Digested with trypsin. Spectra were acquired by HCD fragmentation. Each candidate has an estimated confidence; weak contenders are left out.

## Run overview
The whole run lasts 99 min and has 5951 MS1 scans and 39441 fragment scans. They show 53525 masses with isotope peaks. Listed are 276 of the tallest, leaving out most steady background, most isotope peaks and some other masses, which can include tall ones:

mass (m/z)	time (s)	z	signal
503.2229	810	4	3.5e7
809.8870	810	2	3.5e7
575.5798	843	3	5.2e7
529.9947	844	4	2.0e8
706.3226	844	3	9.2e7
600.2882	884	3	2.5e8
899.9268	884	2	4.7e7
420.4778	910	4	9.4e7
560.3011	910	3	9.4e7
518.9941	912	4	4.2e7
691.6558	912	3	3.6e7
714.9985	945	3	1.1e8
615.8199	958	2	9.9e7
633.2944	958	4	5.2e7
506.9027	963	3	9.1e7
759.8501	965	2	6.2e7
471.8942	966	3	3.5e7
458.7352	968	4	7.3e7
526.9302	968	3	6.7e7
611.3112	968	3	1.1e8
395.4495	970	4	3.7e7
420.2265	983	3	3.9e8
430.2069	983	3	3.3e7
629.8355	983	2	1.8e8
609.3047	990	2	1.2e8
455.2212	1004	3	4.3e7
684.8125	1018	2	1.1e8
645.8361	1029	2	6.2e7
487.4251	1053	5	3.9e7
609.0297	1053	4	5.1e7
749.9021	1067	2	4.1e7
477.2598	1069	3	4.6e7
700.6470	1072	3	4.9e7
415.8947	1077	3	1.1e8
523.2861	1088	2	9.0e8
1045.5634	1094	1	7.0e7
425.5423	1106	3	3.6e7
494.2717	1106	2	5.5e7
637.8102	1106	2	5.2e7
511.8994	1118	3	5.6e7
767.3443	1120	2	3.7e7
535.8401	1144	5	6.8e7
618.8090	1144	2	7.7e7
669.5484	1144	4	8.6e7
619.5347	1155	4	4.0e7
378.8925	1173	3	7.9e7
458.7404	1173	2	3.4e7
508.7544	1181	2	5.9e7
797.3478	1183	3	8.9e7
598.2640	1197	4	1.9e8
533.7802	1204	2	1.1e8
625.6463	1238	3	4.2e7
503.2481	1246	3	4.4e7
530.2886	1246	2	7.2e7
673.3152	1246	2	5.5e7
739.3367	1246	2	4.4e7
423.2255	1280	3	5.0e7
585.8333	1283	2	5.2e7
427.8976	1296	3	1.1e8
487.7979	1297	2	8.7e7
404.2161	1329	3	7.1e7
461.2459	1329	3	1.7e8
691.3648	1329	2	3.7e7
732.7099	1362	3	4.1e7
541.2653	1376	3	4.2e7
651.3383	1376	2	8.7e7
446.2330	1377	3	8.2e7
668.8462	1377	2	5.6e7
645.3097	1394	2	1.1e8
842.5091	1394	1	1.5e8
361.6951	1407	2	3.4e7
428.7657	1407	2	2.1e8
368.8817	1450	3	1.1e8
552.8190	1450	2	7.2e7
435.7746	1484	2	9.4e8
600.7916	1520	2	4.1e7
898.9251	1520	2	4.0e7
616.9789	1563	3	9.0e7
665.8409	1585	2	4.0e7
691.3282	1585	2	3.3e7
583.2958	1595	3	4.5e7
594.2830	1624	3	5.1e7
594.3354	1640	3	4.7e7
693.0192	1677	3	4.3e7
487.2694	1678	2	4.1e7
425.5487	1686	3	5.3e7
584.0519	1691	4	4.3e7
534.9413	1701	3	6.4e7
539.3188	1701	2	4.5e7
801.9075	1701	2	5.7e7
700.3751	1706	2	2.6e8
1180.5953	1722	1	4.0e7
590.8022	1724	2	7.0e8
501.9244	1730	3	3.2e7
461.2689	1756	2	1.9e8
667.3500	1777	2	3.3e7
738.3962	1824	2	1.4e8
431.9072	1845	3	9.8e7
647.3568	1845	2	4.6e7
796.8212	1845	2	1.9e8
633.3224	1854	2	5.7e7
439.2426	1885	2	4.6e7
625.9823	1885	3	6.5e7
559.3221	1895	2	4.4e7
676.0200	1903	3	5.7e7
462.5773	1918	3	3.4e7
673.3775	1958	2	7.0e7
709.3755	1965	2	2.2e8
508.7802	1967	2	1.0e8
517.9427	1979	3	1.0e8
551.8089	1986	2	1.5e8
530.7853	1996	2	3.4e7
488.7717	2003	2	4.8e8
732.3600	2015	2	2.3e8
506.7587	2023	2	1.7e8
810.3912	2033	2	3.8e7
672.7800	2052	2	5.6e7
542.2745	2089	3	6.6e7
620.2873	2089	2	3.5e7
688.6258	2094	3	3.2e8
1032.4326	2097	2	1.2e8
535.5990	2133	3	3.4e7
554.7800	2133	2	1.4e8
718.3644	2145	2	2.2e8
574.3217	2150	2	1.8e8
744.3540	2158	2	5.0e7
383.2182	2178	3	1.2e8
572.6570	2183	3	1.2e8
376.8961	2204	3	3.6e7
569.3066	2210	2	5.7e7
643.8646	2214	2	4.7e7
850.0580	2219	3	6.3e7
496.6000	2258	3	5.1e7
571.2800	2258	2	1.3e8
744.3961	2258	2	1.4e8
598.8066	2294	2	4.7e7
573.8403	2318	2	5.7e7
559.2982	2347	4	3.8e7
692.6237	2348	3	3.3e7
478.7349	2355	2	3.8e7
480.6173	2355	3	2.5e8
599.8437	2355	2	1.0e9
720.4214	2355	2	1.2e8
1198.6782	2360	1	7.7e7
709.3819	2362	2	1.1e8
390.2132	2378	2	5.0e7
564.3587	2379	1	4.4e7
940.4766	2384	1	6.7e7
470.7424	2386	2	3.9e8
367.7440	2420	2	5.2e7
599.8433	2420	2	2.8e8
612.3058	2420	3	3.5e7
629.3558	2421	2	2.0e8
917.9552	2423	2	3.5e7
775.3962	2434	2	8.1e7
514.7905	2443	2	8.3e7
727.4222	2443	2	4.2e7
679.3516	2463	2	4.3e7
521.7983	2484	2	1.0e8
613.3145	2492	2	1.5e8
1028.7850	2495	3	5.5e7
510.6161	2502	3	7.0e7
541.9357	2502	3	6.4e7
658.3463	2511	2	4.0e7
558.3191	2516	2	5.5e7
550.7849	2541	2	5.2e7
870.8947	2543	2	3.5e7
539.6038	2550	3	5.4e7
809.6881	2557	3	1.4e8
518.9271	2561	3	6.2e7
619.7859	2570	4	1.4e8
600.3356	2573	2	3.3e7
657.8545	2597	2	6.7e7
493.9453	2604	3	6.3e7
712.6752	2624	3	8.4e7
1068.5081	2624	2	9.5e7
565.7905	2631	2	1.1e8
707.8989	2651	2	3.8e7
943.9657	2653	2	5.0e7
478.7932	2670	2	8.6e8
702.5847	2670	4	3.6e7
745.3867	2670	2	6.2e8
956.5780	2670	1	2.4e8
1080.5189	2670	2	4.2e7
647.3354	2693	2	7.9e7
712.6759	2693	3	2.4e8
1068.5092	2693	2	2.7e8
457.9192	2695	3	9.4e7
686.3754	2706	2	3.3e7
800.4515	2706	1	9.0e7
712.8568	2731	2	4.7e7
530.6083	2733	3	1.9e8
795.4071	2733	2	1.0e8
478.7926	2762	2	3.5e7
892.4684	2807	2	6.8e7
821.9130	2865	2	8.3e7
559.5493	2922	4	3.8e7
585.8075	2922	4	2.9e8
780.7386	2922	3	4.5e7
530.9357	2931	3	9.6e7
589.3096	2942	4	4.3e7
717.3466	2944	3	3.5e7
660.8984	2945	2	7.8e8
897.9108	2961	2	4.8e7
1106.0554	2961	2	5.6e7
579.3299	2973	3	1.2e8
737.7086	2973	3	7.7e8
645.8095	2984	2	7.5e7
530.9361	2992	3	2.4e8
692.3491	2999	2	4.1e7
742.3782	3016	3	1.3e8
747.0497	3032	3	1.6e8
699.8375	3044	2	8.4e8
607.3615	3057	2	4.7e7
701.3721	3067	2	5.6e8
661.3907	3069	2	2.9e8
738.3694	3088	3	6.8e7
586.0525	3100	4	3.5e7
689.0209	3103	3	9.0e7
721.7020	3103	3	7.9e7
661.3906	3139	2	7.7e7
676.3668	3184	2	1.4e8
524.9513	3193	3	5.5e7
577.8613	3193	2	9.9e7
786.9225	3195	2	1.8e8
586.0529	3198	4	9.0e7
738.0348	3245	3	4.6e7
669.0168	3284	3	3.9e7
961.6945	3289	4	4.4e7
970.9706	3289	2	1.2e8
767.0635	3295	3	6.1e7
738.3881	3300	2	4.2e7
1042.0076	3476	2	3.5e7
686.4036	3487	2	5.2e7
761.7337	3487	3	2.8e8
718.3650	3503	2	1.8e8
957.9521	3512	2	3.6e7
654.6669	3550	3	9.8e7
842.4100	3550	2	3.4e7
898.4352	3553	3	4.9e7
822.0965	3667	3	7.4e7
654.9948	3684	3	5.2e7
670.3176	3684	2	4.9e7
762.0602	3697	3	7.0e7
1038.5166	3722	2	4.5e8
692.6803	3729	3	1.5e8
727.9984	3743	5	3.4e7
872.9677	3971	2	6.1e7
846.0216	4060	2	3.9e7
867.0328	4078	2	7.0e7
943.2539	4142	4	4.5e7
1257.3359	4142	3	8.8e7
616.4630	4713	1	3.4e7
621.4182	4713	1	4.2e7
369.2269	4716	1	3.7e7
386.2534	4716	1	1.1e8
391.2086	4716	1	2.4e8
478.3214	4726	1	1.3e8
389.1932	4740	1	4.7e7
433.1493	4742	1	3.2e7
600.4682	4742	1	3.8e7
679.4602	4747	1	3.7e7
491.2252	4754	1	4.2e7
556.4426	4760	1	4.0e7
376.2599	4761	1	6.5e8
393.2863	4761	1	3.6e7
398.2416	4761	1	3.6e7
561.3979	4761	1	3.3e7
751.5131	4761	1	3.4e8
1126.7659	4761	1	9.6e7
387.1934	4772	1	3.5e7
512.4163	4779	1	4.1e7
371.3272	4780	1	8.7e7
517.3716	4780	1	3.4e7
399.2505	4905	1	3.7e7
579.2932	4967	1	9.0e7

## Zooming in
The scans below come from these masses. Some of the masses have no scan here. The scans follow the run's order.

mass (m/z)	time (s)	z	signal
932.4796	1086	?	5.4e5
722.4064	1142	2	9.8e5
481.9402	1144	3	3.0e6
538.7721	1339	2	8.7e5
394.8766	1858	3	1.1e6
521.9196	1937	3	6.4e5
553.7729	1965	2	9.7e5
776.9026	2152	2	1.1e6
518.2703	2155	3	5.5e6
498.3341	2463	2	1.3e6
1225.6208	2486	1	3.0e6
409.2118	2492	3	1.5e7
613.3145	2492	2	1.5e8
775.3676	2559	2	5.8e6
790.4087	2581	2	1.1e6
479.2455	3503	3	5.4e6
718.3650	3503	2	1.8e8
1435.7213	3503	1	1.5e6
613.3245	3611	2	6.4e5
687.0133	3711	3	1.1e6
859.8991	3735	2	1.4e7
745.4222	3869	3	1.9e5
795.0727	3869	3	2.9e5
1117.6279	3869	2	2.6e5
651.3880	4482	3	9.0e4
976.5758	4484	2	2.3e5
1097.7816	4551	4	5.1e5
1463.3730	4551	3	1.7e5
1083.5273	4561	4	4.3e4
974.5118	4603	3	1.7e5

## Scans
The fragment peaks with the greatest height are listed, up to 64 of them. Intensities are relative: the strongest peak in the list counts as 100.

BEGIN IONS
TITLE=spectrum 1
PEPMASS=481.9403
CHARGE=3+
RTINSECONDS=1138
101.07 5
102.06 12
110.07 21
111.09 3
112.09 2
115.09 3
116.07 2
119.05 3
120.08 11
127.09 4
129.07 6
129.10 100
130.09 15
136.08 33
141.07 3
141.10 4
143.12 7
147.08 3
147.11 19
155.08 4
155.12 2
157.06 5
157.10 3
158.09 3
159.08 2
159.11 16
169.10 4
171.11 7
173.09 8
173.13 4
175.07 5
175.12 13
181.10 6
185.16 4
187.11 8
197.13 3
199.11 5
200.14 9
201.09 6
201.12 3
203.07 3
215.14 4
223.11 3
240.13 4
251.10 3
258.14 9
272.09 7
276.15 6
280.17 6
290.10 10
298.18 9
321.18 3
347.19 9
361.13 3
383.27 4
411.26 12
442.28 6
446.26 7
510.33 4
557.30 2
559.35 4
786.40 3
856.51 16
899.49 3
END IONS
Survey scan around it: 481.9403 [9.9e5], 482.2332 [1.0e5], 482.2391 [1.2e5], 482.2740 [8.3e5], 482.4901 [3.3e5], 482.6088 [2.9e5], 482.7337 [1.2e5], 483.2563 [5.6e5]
Explained peaks: E immonium 102.06; y1-H2O+ 129.10; y1-NH3+ 130.09; y1+ 147.11; a2+ 159.11; b2-H2O+ 169.10; b2+ 187.11; y2-H2O+ 258.14; int(SSD-H2O) 272.09; y2+ 276.15; int(PTV-H2O) 280.17; int(SSD) 290.10; int(PTV) 298.18; y3+ 347.19; int(SSDA) 361.13; int(VLVA) 383.27; int(PTVL) 411.26; y4+ 446.26; int(PTVLV) 510.33; y5+ 559.35; b8+ 786.40; y8+ 856.51
Suggested sequence: VSSDAKPTVLVAEK - 99%

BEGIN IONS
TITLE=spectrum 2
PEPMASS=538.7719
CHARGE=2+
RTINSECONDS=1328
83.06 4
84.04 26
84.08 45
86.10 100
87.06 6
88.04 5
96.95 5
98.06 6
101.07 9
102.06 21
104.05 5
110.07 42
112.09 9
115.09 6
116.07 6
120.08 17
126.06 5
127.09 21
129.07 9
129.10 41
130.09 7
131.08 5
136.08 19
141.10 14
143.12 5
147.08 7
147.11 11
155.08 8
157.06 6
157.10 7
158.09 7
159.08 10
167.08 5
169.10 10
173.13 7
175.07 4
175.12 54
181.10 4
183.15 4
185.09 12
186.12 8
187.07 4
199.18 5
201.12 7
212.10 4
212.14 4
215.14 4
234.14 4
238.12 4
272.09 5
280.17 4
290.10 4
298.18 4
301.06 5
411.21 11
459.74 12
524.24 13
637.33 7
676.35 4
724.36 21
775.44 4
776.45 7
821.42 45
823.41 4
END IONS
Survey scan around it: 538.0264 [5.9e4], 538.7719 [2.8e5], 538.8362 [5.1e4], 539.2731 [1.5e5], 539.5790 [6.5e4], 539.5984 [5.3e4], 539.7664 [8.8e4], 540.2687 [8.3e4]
Explained peaks: L/I immonium 86.10; D immonium 88.04; R-NH3 immonium 112.09; a2+ 131.08; Y immonium 136.08; y1-NH3+ 158.09; b2+ 159.08; y1+ 175.12; b3-H2O+ 238.12; int(PSI-H2O) 280.17; int(PSI) 298.18; y7++ 411.21; y8++ 459.74; y4+ 524.24; y5+ 637.33; y6+ 724.36; y7+ 821.42
Suggested sequence: TGPPSIYADR - 99%

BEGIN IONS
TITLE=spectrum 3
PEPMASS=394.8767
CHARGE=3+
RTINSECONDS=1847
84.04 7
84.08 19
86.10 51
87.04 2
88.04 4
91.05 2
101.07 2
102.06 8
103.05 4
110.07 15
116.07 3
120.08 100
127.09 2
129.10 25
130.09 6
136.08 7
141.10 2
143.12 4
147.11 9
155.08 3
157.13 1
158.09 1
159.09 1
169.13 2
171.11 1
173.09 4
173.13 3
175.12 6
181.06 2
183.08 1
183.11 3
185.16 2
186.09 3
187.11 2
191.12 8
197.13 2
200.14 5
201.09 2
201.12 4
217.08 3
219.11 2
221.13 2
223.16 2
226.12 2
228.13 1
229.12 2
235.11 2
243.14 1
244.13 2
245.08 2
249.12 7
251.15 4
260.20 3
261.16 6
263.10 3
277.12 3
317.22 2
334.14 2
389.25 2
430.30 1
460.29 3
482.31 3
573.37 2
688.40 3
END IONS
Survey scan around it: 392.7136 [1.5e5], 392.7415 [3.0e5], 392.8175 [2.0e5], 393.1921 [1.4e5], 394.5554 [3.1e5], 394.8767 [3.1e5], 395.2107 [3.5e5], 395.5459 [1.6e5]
Explained peaks: E-H2O immonium 84.04; K-NH3 immonium 84.08; L/I immonium 86.10; D immonium 88.04; E immonium 102.06; F immonium 120.08; y1-H2O+ 129.10; y1-NH3+ 130.09; y1+ 147.11; int(EA-CO) 173.09; int(EA-H2O) 183.08; int(AF-CO) 191.12; int(AK) 200.14; int(EA) 201.09; int(DL-CO) 201.12; int(AF) 219.11; int(DL) 229.12; int(FD-CO) 235.11; y2-H2O+ 243.14; y2-NH3+ 244.13; a2+ 249.12; y2+ 261.16; int(FD) 263.10; b2+ 277.12; int(AFD) 334.14; y3+ 389.25; y4+ 460.29; y5+ 573.37; y6+ 688.40
Suggested sequence: FEAFDLAKNK - 99%

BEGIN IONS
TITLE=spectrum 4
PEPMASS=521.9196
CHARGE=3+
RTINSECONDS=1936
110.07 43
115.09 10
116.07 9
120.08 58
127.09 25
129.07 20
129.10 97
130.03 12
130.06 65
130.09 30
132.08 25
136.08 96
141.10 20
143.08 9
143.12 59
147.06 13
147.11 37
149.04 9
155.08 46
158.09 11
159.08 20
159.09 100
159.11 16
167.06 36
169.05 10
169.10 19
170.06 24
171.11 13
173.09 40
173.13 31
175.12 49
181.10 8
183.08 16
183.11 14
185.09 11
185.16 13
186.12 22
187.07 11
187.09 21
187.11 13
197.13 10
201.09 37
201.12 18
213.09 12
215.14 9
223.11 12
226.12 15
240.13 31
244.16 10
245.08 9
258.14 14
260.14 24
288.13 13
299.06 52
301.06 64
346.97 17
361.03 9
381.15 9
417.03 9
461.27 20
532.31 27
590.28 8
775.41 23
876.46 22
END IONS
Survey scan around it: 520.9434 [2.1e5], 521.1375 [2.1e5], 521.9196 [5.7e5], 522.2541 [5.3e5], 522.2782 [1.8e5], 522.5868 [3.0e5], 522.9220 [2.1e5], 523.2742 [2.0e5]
Explained peaks: y1-H2O+ 129.10; y1-NH3+ 130.09; y1+ 147.11; W immonium 159.09; a2+ 173.09; b2-H2O+ 183.08; b2+ 201.09; y2-H2O+ 258.14; y3+ 461.27; y4+ 532.31; y6+ 775.41; y7+ 876.46
Suggested sequence: EAAETWTGWAK[Carbamidomethyl]EK - 75%; else something else - 25%

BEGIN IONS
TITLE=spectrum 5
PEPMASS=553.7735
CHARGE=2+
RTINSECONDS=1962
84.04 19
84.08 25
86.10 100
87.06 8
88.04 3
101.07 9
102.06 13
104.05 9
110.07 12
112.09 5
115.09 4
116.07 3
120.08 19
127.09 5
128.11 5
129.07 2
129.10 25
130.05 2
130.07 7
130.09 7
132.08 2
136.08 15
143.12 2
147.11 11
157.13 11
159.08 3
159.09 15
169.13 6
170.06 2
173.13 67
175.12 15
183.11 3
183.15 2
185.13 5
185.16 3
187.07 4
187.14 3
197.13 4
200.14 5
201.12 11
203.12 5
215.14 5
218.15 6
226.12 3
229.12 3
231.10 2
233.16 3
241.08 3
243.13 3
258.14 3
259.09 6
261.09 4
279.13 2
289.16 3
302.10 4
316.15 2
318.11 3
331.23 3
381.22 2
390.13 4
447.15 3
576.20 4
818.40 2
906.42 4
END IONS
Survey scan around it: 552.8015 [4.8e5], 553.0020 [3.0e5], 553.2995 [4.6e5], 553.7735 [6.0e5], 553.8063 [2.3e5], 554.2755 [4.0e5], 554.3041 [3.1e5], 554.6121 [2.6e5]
Explained peaks: E-H2O immonium 84.04; K-NH3 immonium 84.08; L/I immonium 86.10; D immonium 88.04; E immonium 102.06; M immonium 104.05; y1-H2O+ 129.10; y1-NH3+ 130.09; y1+ 147.11; a2+ 173.13; b2-H2O+ 183.11; y2-H2O+ 200.14; b2+ 201.12; y2+ 218.15; b3+ 316.15; int(DAM) 318.11; y3+ 331.23; int(MEE) 390.13; int(DAME) 447.15; y8+ 906.42
Suggested sequence: SIDAMEEIAK - 55%; else something else - 45%

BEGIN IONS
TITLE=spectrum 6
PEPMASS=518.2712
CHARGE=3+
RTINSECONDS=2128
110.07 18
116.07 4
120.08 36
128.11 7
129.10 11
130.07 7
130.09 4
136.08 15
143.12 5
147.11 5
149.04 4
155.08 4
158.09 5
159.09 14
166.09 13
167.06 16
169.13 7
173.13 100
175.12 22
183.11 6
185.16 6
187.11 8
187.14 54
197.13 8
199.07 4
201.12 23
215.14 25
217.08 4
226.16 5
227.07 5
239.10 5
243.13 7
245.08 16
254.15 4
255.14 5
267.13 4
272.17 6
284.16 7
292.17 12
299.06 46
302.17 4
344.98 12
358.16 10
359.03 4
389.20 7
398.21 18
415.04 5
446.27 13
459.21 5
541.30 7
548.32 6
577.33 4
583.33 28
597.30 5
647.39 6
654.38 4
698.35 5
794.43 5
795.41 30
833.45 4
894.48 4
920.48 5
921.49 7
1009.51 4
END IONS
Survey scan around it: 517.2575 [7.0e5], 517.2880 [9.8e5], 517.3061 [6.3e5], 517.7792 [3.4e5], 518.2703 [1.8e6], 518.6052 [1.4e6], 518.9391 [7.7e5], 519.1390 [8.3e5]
Explained peaks: H immonium 110.07; y1-NH3+ 158.09; int(VP-CO) 169.13; a2+ 173.13; y1+ 175.12; b2-H2O+ 183.11; int(LT-CO) 187.14; int(VP) 197.13; b2+ 201.12; int(LT) 215.14; int(ED-CO) 217.08; int(ED-H2O) 227.07; int(LE) 243.13; int(ED) 245.08; b3-H2O+ 284.16; y5++ 292.17; b3+ 302.17; int(LED) 358.16; y7-H2O++ 389.20; y7++ 398.21; y4+ 446.27; int(TLED) 459.21; y5+ 583.33; y6+ 698.35; y7+ 795.41; y8+ 894.48; y9+ 1009.51
Suggested sequence: SLTLEDVPN[Deamidated]HGTIR - 99%

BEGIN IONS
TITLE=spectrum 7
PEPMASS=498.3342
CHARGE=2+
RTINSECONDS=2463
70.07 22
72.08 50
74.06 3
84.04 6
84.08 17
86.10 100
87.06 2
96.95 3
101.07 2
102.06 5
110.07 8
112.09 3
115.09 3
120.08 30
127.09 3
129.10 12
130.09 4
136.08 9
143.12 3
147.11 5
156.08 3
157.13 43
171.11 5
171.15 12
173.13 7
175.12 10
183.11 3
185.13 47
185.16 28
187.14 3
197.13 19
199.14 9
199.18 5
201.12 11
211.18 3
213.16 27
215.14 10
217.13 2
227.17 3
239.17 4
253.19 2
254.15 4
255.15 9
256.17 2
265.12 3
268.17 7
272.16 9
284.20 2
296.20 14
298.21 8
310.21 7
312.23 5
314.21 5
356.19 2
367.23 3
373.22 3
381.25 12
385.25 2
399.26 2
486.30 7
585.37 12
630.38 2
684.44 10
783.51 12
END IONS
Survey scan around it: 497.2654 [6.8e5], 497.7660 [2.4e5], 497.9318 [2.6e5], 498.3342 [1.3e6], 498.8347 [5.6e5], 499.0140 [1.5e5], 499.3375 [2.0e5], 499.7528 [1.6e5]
Explained peaks: P immonium 70.07; V immonium 72.08; T immonium 74.06; L/I immonium 86.10; R-NH3 immonium 112.09; int(VV-CO) 171.15; y1+ 175.12; a2+ 185.16; int(IT-CO) 187.14; int(IT-H2O) 197.13; int(VV) 199.14; b2+ 213.16; int(IT) 215.14; y2-NH3+ 255.15; int(VIT-H2O) 296.20; int(VVV) 298.21; b3+ 312.23; int(VIT) 314.21; y3-NH3+ 356.19; y3+ 373.22; y4+ 486.30; y5+ 585.37; y6+ 684.44; y7+ 783.51
Suggested sequence: LVVVVITPR - 99%

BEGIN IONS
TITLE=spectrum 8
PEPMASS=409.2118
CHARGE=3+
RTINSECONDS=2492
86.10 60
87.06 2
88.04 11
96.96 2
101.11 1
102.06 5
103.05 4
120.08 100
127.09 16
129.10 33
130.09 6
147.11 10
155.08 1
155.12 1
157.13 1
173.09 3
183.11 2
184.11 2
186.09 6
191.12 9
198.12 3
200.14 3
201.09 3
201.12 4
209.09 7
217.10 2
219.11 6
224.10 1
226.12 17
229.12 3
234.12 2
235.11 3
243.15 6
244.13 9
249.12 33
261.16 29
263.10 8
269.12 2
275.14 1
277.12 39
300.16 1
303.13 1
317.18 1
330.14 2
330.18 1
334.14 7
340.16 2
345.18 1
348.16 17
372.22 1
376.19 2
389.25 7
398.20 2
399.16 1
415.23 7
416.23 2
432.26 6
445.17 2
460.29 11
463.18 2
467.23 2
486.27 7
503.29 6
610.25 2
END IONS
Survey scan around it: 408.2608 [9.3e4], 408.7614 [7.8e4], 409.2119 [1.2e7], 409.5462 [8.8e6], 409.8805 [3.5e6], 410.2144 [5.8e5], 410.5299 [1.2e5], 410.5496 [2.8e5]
Against scan 3, the neutral mass is about 43.01 Da heavier. The peaks in common include that scan's b2+, y1+ and y2+. Moved by the same mass: that scan's y3+ to 432.26, y4+ to 503.29.
Explained peaks: L/I immonium 86.10; N immonium 87.06; D immonium 88.04; K immonium 101.11; E immonium 102.06; F immonium 120.08; y1-H2O+ 129.10; y1-NH3+ 130.09; y1+ 147.11; int(EA-CO) 173.09; int(AF-CO) 191.12; int(EA) 201.09; int(DL-CO) 201.12; int(AF) 219.11; int(DL) 229.12; int(FD-CO) 235.11; y2-H2O+ 243.15; y2-NH3+ 244.13; a2+ 249.12; y2+ 261.16; int(FD) 263.10; b2+ 277.12; int(DLA) 300.16; b3-H2O+ 330.14; int(AFD) 334.14; b3+ 348.16; int(FDL) 376.19; y3-NH3+ 415.23; y3+ 432.26; int(EAFD) 463.18; y4-NH3+ 486.27; y4+ 503.29; b5+ 610.25
Suggested sequence: FEAFDLAK[Carbamyl]NK - 90%

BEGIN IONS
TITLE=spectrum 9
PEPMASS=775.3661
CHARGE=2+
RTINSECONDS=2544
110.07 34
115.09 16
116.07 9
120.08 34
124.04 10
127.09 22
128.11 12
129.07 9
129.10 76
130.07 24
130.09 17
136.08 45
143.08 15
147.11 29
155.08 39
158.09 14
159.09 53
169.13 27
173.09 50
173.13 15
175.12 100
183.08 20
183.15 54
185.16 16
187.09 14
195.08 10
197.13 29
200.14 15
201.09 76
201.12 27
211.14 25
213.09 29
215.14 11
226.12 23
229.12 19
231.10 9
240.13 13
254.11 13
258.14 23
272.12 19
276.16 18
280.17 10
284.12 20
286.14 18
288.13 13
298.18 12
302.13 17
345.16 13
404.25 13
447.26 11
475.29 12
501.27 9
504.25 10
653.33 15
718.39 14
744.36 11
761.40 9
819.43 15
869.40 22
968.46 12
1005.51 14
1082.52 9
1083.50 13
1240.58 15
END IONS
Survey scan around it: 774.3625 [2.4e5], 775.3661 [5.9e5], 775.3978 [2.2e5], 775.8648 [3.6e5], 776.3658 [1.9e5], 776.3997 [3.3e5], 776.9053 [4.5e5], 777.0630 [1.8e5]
Explained peaks: -
Suggested sequence: no confident match

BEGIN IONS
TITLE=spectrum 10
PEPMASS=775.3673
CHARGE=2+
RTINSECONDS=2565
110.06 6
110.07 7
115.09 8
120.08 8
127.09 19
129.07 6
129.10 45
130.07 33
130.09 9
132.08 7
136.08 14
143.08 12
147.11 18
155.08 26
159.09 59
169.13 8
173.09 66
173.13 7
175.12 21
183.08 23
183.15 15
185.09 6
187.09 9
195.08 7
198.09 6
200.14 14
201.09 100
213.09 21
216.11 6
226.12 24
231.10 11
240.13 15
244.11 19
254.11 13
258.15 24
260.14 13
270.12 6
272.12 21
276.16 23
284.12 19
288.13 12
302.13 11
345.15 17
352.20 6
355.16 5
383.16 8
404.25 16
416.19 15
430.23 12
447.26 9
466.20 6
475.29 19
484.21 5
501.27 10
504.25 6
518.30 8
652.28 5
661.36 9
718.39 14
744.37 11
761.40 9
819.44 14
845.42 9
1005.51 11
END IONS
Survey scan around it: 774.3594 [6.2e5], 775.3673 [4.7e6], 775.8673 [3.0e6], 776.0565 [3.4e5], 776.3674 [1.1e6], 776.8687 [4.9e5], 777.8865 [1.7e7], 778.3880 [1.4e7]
Explained peaks: -
Suggested sequence: no confident match

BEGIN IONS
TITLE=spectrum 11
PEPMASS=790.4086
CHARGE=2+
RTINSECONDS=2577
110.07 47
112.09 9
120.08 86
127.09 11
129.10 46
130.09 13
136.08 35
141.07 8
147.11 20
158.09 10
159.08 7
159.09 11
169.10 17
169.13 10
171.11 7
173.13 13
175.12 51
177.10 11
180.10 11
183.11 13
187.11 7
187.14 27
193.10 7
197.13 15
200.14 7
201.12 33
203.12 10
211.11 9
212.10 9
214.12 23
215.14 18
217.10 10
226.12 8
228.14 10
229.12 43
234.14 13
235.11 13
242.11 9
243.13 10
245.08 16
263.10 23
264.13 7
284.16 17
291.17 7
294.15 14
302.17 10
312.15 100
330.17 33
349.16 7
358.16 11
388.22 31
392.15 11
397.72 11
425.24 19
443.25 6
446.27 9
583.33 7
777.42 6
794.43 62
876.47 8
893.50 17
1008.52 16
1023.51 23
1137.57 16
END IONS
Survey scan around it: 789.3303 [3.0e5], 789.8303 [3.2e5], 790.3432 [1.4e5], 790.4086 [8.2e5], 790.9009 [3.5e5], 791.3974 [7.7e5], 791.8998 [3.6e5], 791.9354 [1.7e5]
Against scan 6, this peptide measures about 27.01 Da heavier. The peaks in common include that scan's y1+, y4+ and y5+.
Explained peaks: H immonium 110.07; R-NH3 immonium 112.09; int(GT-H2O) 141.07; y1-NH3+ 158.09; int(GT) 159.08; int(VP-CO) 169.13; y1+ 175.12; int(LT-CO) 187.14; int(VP) 197.13; a2+ 201.12; b2-H2O+ 211.11; int(PN) 212.10; int(LT) 215.14; b2+ 229.12; int(LE) 243.13; int(ED) 245.08; a3+ 302.17; b3-H2O+ 312.15; b3+ 330.17; int(PNH) 349.16; int(LED) 358.16; y7++ 397.72; b4-H2O+ 425.24; b4+ 443.25; y4+ 446.27; y5+ 583.33; y7+ 794.43; y8-NH3+ 876.47; y8+ 893.50; y9+ 1008.52; y10+ 1137.57
Suggested sequence: [Formyl]-SLTLEDVPNHGTIR - 85%; else something else - 15%

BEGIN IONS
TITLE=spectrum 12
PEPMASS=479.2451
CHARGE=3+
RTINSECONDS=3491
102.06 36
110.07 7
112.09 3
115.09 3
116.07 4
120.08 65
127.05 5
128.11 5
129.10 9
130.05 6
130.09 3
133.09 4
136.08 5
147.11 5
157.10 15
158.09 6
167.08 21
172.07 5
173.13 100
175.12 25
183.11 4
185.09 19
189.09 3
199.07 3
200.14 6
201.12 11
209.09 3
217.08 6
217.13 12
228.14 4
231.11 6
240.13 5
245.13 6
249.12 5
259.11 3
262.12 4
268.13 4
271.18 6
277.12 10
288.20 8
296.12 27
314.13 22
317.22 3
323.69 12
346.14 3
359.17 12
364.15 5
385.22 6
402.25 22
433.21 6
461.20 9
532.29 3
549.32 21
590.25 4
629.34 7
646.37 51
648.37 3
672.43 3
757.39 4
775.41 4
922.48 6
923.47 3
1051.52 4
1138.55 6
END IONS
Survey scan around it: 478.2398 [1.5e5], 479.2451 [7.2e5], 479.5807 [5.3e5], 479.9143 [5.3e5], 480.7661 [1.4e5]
Explained peaks: E immonium 102.06; R-NH3 immonium 112.09; F immonium 120.08; int(PS-CO) 157.10; y1-NH3+ 158.09; int(PS-H2O) 167.08; a2+ 173.13; y1+ 175.12; b2-H2O+ 183.11; int(PS) 185.09; int(SE-CO) 189.09; int(SE-H2O) 199.07; int(NL-CO) 200.14; b2+ 201.12; int(SE) 217.08; int(PF-CO) 217.13; int(NL) 228.14; int(PF) 245.13; int(EF-CO) 249.12; int(EF-H2O) 259.11; int(FN) 262.12; y2-NH3+ 271.18; int(EF) 277.12; y2+ 288.20; int(PSE-H2O) 296.12; int(PSE) 314.13; y5++ 323.69; int(SEF-H2O) 346.14; int(PFN) 359.17; int(SEF) 364.15; y3-NH3+ 385.22; y3+ 402.25; int(PSEF) 461.20; y4-NH3+ 532.29; y4+ 549.32; int(PSEFE) 590.25; y5-NH3+ 629.34; y5+ 646.37; y6-H2O+ 757.39; y6+ 775.41; y7+ 922.48; y8+ 1051.52; y9+ 1138.55
Suggested sequence: SLPSEFEPFNLR - 99%

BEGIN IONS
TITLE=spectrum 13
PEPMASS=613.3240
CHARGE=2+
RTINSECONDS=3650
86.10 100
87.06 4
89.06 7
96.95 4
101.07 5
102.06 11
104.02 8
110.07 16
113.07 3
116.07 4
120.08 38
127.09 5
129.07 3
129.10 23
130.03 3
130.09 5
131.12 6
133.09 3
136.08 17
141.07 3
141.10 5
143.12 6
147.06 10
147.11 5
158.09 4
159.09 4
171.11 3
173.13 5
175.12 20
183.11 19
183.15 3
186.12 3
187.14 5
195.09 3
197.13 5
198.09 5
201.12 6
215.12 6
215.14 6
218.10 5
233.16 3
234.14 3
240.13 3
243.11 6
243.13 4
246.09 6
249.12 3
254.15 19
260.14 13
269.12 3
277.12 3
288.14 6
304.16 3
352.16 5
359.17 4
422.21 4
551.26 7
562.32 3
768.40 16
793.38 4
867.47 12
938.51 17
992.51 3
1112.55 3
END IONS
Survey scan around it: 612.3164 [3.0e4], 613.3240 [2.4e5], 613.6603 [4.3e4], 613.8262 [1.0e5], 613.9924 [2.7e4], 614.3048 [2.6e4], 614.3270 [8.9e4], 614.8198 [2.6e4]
Explained peaks: L/I immonium 86.10; E immonium 102.06; F immonium 120.08; int(AV-CO) 143.12; y1-NH3+ 158.09; int(AV) 171.11; y1+ 175.12; int(LE-CO) 215.14; int(C[Propionamide]A-CO) 218.10; int(LE) 243.13; int(C[Propionamide]A) 246.09; a2+ 260.14; b2+ 288.14; y2+ 304.16; int(GFF) 352.16; b3+ 359.17; y6+ 768.40; y7+ 867.47; y8+ 938.51; y9+ 1112.55
Suggested sequence: LC[Propionamide]AVGFFLER - 90%

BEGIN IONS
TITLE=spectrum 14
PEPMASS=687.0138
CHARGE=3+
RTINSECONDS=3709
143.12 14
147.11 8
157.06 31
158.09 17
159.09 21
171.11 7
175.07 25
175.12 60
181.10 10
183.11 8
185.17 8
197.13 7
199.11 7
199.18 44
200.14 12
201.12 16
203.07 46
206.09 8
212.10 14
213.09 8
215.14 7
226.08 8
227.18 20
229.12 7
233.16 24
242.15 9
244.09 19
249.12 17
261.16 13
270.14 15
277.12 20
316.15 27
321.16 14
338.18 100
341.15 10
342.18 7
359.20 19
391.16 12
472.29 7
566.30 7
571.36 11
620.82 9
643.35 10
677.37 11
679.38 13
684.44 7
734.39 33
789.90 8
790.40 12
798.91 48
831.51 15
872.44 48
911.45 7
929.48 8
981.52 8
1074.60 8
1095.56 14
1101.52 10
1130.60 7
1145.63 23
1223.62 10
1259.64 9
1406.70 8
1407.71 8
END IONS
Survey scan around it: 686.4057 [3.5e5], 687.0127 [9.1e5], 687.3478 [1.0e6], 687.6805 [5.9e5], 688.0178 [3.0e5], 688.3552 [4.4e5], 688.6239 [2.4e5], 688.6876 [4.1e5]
Explained peaks: y1-NH3+ 158.09; a2+ 175.07; y1+ 175.12; int(DL-CO) 201.12; b2+ 203.07; int(EN-H2O) 226.08; int(DL) 229.12; int(LF-CO) 233.16; int(LQ) 242.15; int(EN) 244.09; int(FE-CO) 249.12; int(LF) 261.16; int(FE) 277.12; b3+ 316.15; y2-NH3+ 321.16; y2+ 338.18; int(FEN) 391.16; y4+ 566.30; y9++ 620.82; y10++ 677.37; y5+ 679.38; y11++ 734.39; y12-H2O++ 789.90; y12-NH3++ 790.40; y12++ 798.91; y13++ 872.44; y7-NH3+ 981.52; y8-NH3+ 1095.56; y9-NH3+ 1223.62
Suggested sequence: SDLFENLQNYRLVEYR - 99%
Further peaks fit a co-eluting peptide: IIAGADFIVIPSR, 2+, precursor 686.40. Ions: b2+ 227.18; y3+ 359.20; y4+ 472.29; y5+ 571.36; y6+ 684.44; y7+ 831.51; y10+ 1074.60; y11+ 1145.63

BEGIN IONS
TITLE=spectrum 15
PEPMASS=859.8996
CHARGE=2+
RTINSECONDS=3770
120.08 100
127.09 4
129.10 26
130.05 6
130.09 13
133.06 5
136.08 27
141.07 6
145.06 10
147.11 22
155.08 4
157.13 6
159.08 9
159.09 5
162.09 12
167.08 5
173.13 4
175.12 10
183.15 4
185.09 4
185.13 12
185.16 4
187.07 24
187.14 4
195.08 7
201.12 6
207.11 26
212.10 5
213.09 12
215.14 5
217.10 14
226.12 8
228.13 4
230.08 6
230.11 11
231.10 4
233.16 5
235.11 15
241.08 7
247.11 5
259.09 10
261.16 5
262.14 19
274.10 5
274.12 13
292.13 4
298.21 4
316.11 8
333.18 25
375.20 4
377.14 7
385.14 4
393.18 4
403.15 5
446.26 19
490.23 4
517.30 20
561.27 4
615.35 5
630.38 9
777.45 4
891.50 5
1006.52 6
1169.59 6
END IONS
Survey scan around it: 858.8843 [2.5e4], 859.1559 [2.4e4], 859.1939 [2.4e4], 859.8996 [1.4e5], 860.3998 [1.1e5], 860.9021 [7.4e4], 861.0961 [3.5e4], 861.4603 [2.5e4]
Explained peaks: F immonium 120.08; y1-H2O+ 129.10; y1-NH3+ 130.09; Y immonium 136.08; int(SG) 145.06; y1+ 147.11; int(LA-CO) 157.13; int(GE-CO) 159.08; int(LA) 185.13; int(GE) 187.07; a2+ 207.11; b2-H2O+ 217.10; int(DN) 230.08; int(EE-CO) 231.10; int(FL-CO) 233.16; b2+ 235.11; int(EE-H2O) 241.08; int(EE) 259.09; int(FL) 261.16; y2+ 262.14; int(SGE) 274.10; b3-H2O+ 274.12; b3+ 292.13; int(LAL) 298.21; int(GEE) 316.11; y3+ 333.18; int(NFL) 375.20; int(DNF) 377.14; y4+ 446.26; int(DNFL) 490.23; y5+ 517.30; y6+ 630.38; y7+ 777.45; y8+ 891.50; y9+ 1006.52; y10+ 1169.59
Suggested sequence: FSGEEYDNFLALADK - 99%

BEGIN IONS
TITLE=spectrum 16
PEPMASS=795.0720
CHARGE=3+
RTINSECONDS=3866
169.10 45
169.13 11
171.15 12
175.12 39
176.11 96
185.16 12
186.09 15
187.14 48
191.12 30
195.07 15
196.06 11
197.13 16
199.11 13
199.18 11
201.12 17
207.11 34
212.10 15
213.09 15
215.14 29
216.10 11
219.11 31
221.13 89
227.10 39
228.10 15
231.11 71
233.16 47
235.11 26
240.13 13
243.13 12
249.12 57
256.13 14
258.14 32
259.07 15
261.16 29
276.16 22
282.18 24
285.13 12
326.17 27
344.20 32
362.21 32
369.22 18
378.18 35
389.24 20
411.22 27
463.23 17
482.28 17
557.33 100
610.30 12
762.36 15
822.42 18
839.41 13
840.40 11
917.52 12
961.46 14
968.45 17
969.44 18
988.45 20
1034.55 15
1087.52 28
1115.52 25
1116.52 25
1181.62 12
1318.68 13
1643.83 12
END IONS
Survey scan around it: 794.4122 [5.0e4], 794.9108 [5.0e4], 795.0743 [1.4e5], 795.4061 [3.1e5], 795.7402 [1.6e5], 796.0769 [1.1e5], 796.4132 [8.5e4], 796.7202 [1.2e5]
Explained peaks: a2+ 221.13; b2-H2O+ 231.11; b2+ 249.12; y2-H2O+ 258.14; y2+ 276.16; int(PAL) 282.18; int(VPE) 326.17; b3-H2O+ 378.18; y3+ 389.24; int(PALE) 411.22; int(PEVH) 463.23; y5+ 557.33; int(PEVHF) 610.30; y14++ 822.42; y9+ 1034.55; y10+ 1181.62; y11+ 1318.68; y14+ 1643.83
Suggested sequence: FTFASSVPEVHFSQYVPALEK - 90%

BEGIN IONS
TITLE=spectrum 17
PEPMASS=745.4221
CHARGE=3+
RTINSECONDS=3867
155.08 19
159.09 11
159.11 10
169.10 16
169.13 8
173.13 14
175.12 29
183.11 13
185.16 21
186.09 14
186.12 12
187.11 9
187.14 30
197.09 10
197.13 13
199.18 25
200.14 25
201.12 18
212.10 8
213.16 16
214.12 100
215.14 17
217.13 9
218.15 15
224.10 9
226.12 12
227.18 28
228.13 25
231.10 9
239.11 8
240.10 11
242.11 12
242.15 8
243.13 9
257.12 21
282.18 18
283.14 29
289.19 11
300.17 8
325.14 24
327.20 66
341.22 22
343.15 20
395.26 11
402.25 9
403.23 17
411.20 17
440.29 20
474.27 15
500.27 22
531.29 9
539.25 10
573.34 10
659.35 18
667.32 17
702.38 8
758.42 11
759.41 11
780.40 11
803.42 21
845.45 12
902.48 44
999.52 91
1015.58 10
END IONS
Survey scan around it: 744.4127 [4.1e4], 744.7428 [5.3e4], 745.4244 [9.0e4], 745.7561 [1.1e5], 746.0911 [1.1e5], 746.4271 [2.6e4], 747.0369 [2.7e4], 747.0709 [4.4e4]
Explained peaks: a2+ 186.12; b2-NH3+ 197.09; y2-H2O+ 200.14; y2-NH3+ 201.12; b2+ 214.12; y2+ 218.15; int(ANA) 257.12; int(PGQ) 283.14; y3+ 289.19; b3+ 327.20; int(NIL) 341.22; y4+ 403.23; int(PGQQ) 411.20; b4+ 440.29; y5+ 474.27; int(PGQQQ) 539.25; y6+ 573.34; int(PGQQQQ) 667.32; y7+ 702.38; y8+ 803.42; y10+ 1015.58
Suggested sequence: VNILLPGQQQQLVTEVANAAK - 99%

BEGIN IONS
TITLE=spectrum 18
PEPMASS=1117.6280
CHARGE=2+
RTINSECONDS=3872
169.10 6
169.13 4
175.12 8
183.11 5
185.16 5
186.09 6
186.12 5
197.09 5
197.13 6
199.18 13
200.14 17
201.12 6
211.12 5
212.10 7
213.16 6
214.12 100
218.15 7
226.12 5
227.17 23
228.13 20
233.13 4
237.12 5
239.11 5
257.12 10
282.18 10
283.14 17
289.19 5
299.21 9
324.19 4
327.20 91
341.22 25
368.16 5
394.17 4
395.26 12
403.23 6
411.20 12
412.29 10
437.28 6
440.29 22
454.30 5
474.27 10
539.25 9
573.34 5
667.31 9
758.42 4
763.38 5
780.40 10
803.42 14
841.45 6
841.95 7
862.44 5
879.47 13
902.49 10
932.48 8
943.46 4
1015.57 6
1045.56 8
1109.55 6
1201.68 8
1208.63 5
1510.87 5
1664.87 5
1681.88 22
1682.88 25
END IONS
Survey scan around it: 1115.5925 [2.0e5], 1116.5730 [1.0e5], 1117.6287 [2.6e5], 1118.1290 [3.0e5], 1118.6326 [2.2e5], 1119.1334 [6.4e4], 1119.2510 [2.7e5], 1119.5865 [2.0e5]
The same neutral mass as scan 17, at another charge and at about the same time. The peaks in common include scan 17's b4+, y2+, y3+, y4+, y5+, y6+, y8+ and y10+.
Explained peaks: int(LV-CO) 185.16; int(GQ) 186.09; a2+ 186.12; b2-NH3+ 197.09; int(IL-CO) 199.18; y2-H2O+ 200.14; y2-NH3+ 201.12; int(LV) 213.16; b2+ 214.12; y2+ 218.15; int(IL) 227.17; int(NI) 228.13; int(QQ) 257.12; int(PGQ) 283.14; y3+ 289.19; a3+ 299.21; b3+ 327.20; int(NIL) 341.22; y4+ 403.23; int(PGQQ) 411.20; a4+ 412.29; b4+ 440.29; y5+ 474.27; int(PGQQQ) 539.25; y6+ 573.34; int(PGQQQQ) 667.31; y8+ 803.42; y16++ 841.45; y16++ iso1 841.95; y9+ 902.49; y10+ 1015.57; y16-NH3+ 1664.87; y16+ 1681.88; y16+ iso1 1682.88
Suggested sequence: VNILLPGQQQQLVTEVANAAK - 99%

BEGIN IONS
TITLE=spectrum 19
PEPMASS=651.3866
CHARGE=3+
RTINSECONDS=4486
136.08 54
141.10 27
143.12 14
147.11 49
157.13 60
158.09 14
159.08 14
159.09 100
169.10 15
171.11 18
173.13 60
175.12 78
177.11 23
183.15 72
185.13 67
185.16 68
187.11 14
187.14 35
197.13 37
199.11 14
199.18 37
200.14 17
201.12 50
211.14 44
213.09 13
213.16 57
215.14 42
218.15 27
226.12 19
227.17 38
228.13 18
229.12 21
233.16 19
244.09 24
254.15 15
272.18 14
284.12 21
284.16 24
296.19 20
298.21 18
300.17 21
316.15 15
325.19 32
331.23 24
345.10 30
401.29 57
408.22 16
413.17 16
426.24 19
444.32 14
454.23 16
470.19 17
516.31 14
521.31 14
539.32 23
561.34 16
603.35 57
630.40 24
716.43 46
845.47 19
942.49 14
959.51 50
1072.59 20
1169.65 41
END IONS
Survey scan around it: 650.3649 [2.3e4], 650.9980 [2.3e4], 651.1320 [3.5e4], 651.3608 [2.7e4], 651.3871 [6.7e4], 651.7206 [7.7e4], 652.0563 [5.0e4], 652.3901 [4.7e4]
Explained peaks: a2+ 157.13; y1-NH3+ 158.09; y1+ 175.12; b2+ 185.13; int(LSD) 316.15; b4-H2O+ 325.19; y3+ 401.29; int(PLNE) 454.23; y4+ 516.31; b6-H2O+ 539.32; y5+ 603.35; y6+ 716.43; y7+ 845.47; y8-NH3+ 942.49; y8+ 959.51; y9+ 1072.59; y10+ 1169.65
Suggested sequence: LAASLTLLPLNELSDLIR - 99%

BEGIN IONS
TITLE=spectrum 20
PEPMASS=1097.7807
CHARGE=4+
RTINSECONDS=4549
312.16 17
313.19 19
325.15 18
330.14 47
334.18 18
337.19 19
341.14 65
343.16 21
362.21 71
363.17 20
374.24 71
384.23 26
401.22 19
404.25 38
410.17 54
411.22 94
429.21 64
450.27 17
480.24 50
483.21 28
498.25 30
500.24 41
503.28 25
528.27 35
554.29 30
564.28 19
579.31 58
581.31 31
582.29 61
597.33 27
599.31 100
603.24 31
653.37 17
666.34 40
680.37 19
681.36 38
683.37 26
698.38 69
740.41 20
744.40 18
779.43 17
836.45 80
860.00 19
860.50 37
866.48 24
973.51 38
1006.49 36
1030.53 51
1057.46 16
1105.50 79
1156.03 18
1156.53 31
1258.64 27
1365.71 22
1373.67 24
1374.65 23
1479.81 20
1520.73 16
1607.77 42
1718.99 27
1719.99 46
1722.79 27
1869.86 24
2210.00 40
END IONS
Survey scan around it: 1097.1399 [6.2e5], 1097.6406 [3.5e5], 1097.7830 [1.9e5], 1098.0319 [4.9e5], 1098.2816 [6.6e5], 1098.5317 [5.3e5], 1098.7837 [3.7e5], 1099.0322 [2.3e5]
Explained peaks: int(NVV) 313.19; int(SQN) 330.14; int(SVF) 334.18; int(PNE) 341.14; int(DLN) 343.16; y4+ 374.24; int(FFD) 410.17; int(PALE) 411.22; int(VSQN) 429.21; int(PALES) 498.25; b5+ 500.24; y5+ 503.28; b6-H2O+ 581.31; b6-NH3+ 582.29; int(PALESV) 597.33; b6+ 599.31; int(PNEFD) 603.24; y6+ 666.34; b7-H2O+ 680.37; b7-NH3+ 681.36; b7+ 698.38; y7+ 779.43; y8+ 836.45; b9+ 866.48; y9+ 1030.53; y19++ 1105.50; y20++ 1156.03; y20++ iso1 1156.53; y11+ 1258.64; y12+ 1373.67; y13+ 1520.73; y14+ 1607.77; y15+ 1722.79; y16+ 1869.86; y19+ 2210.00
Suggested sequence: AVSQNVVPALESVFFDLNFTPNEFDSFDEVH[Carbamidomethyl]GLYEGGIK - 35%; else AVSQNVVPALESVFFDLNFTPNEFDSFDE[Carbamidomethyl]VHGLYEGGIK - 5%; else something else - 60%
Same sequence; the site is what is uncertain.

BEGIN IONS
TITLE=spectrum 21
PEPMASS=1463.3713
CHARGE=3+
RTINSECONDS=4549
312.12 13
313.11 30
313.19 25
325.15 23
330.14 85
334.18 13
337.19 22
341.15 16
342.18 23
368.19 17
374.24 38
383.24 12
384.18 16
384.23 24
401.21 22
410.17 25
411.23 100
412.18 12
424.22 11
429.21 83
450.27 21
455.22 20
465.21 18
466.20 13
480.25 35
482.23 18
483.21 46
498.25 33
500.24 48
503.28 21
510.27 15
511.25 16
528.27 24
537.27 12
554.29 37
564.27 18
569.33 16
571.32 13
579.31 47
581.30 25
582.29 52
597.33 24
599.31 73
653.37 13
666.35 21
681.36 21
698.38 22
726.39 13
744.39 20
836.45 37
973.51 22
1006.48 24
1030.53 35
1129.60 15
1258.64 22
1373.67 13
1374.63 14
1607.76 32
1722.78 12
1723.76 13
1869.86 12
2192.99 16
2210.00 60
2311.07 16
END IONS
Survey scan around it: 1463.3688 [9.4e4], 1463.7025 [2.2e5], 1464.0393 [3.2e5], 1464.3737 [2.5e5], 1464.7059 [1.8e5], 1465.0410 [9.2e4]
Explained peaks: int(NVV) 313.19; int(SQN) 330.14; int(SVF) 334.18; int(PNE) 341.15; int(QNV) 342.18; b4-H2O+ 368.19; y4+ 374.24; int(FFD) 410.17; int(PALE) 411.23; int(VSQN) 429.21; b5-H2O+ 482.23; int(PALES) 498.25; b5+ 500.24; y5+ 503.28; a6+ 571.32; b6-H2O+ 581.30; b6-NH3+ 582.29; b6+ 599.31; y6+ 666.35; b7-NH3+ 681.36; b7+ 698.38; y8+ 836.45; y9+ 1030.53; y10+ 1129.60; y11+ 1258.64; y12+ 1373.67; y14+ 1607.76; y15+ 1722.78; y16+ 1869.86; y19+ 2210.00
Suggested sequence: AVSQNVVPALESVFFDLNFTPNEFDSFDEVH[Carbamidomethyl]GLYEGGIK - 40%; else something else - 60%

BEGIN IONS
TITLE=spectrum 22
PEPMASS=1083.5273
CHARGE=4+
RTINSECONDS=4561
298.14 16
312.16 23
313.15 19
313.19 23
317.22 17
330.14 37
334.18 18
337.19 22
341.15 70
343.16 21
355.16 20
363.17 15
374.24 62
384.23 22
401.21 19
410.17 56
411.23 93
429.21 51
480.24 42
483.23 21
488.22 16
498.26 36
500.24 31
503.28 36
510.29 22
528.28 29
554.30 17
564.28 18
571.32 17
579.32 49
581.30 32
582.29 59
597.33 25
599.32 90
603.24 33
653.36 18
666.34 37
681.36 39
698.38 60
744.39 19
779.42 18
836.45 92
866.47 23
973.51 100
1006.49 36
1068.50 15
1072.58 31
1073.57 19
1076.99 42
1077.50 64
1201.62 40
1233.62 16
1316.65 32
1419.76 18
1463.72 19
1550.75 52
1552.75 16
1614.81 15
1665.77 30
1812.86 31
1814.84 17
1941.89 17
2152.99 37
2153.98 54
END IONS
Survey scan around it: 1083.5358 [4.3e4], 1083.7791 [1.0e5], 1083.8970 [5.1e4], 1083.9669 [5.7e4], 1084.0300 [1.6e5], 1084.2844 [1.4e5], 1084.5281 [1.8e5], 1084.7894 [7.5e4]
Explained peaks: int(TPN) 313.15; int(NVV) 313.19; y3+ 317.22; int(SQN) 330.14; int(SVF) 334.18; int(PNE) 341.15; int(DLN) 343.16; int(NFT) 363.17; y4+ 374.24; y11+++ 401.21; int(FFD) 410.17; int(PALE) 411.23; int(VSQN) 429.21; b5-NH3+ 483.23; int(PNEF) 488.22; int(PALES) 498.26; b5+ 500.24; y5+ 503.28; y10-NH3++ 528.28; a6+ 571.32; b6-H2O+ 581.30; b6-NH3+ 582.29; int(PALESV) 597.33; b6+ 599.32; int(PNEFD) 603.24; y6+ 666.34; b7-NH3+ 681.36; b7+ 698.38; y7+ 779.42; y8+ 836.45; b9+ 866.47; y9+ 973.51; y10+ 1072.58; y19++ 1076.99; y19++ iso1 1077.50; y11+ 1201.62; y12+ 1316.65; y13+ 1463.72; y14+ 1550.75; y15+ 1665.77; y16+ 1812.86; y17+ 1941.89; y19+ 2152.99
Suggested sequence: AVSQNVVPALESVFFDLNFTPNEFDSFDEVHGLYEGGIK - 99%

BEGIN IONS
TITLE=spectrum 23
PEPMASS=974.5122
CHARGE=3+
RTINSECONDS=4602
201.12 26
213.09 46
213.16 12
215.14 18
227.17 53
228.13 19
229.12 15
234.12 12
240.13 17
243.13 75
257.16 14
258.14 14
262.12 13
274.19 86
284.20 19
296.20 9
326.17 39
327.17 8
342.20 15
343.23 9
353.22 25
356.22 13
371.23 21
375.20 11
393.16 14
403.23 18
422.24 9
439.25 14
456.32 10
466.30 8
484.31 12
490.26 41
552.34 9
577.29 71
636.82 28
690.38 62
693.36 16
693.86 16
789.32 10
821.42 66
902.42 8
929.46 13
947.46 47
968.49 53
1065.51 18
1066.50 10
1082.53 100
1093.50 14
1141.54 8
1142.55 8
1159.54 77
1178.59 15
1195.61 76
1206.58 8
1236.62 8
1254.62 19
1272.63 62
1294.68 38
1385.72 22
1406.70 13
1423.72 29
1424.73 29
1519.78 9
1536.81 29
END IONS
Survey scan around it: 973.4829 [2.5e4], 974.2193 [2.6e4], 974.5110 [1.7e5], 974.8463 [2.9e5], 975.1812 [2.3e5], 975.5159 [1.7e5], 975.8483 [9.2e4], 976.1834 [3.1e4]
Explained peaks: int(SL) 201.12; int(DP) 213.09; int(VL) 213.16; int(LE-CO) 215.14; b2+ 227.17; int(LN) 228.13; int(DL) 229.12; int(NF-CO) 234.12; int(LGS-H2O) 240.13; int(LE) 243.13; y2-NH3+ 257.16; int(LGS) 258.14; int(NF) 262.12; y2+ 274.19; b3+ 284.20; int(PDL) 326.17; int(DLI) 342.20; a4+ 343.23; b4-H2O+ 353.22; int(ILE) 356.22; b4+ 371.23; int(LNF) 375.20; int(NFM) 393.16; y3+ 403.23; a5+ 456.32; b5-H2O+ 466.30; b5+ 484.31; y4+ 490.26; int(PDLIL) 552.34; y5+ 577.29; y6+ 690.38; y7+ 821.42; b10-H2O+ 929.46; b10+ 947.46; y8+ 968.49; y9-NH3+ 1065.51; y9+ 1082.53; b12-H2O+ 1141.54; b12-H2O+ iso1 1142.55; b12+ 1159.54; y10-NH3+ 1178.59; y10+ 1195.61; b13-H2O+ 1254.62; b13+ 1272.63; y11+ 1294.68; b14+ 1385.72; y12-NH3+ 1406.70; y12+ 1423.72; y12+ iso1 1424.73; y13-NH3+ 1519.78; y13+ 1536.81
Suggested sequence: ILGSLSSSSDPDLILEVLNFMLSSEVR - 99%

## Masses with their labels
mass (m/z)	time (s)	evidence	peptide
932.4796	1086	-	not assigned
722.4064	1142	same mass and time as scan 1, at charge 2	VSSDAKPTVLVAEK
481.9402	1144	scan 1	VSSDAKPTVLVAEK
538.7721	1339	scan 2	TGPPSIYADR
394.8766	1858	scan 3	FEAFDLAKNK
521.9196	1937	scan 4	EAAETWTGWAK[Carbamidomethyl]EK (uncertain)
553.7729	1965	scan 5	SIDAMEEIAK (uncertain)
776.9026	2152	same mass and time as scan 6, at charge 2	SLTLEDVPN[Deamidated]HGTIR
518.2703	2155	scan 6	SLTLEDVPN[Deamidated]HGTIR
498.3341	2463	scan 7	LVVVVITPR
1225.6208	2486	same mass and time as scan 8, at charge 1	FEAFDLAK[Carbamyl]NK
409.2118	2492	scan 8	FEAFDLAK[Carbamyl]NK
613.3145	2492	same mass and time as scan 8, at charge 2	FEAFDLAK[Carbamyl]NK
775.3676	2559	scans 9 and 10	not assigned
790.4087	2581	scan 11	[Formyl]-SLTLEDVPNHGTIR
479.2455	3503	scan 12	SLPSEFEPFNLR
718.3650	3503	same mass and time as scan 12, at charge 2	SLPSEFEPFNLR
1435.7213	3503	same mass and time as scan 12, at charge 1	SLPSEFEPFNLR
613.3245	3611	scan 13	LC[Propionamide]AVGFFLER
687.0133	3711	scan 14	SDLFENLQNYRLVEYR
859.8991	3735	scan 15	FSGEEYDNFLALADK
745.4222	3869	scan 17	VNILLPGQQQQLVTEVANAAK
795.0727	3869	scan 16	FTFASSVPEVHFSQYVPALEK
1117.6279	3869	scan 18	VNILLPGQQQQLVTEVANAAK
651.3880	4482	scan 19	LAASLTLLPLNELSDLIR
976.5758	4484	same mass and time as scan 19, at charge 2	LAASLTLLPLNELSDLIR
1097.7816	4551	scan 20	AVSQNVVPALESVFFDLNFTPNEFDSFDEVH[Carbamidomethyl]GLYEGGIK (only a guess)
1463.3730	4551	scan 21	AVSQNVVPALESVFFDLNFTPNEFDSFDEVH[Carbamidomethyl]GLYEGGIK (only a guess)
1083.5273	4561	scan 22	AVSQNVVPALESVFFDLNFTPNEFDSFDEVHGLYEGGIK
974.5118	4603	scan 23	ILGSLSSSSDPDLILEVLNFMLSSEVR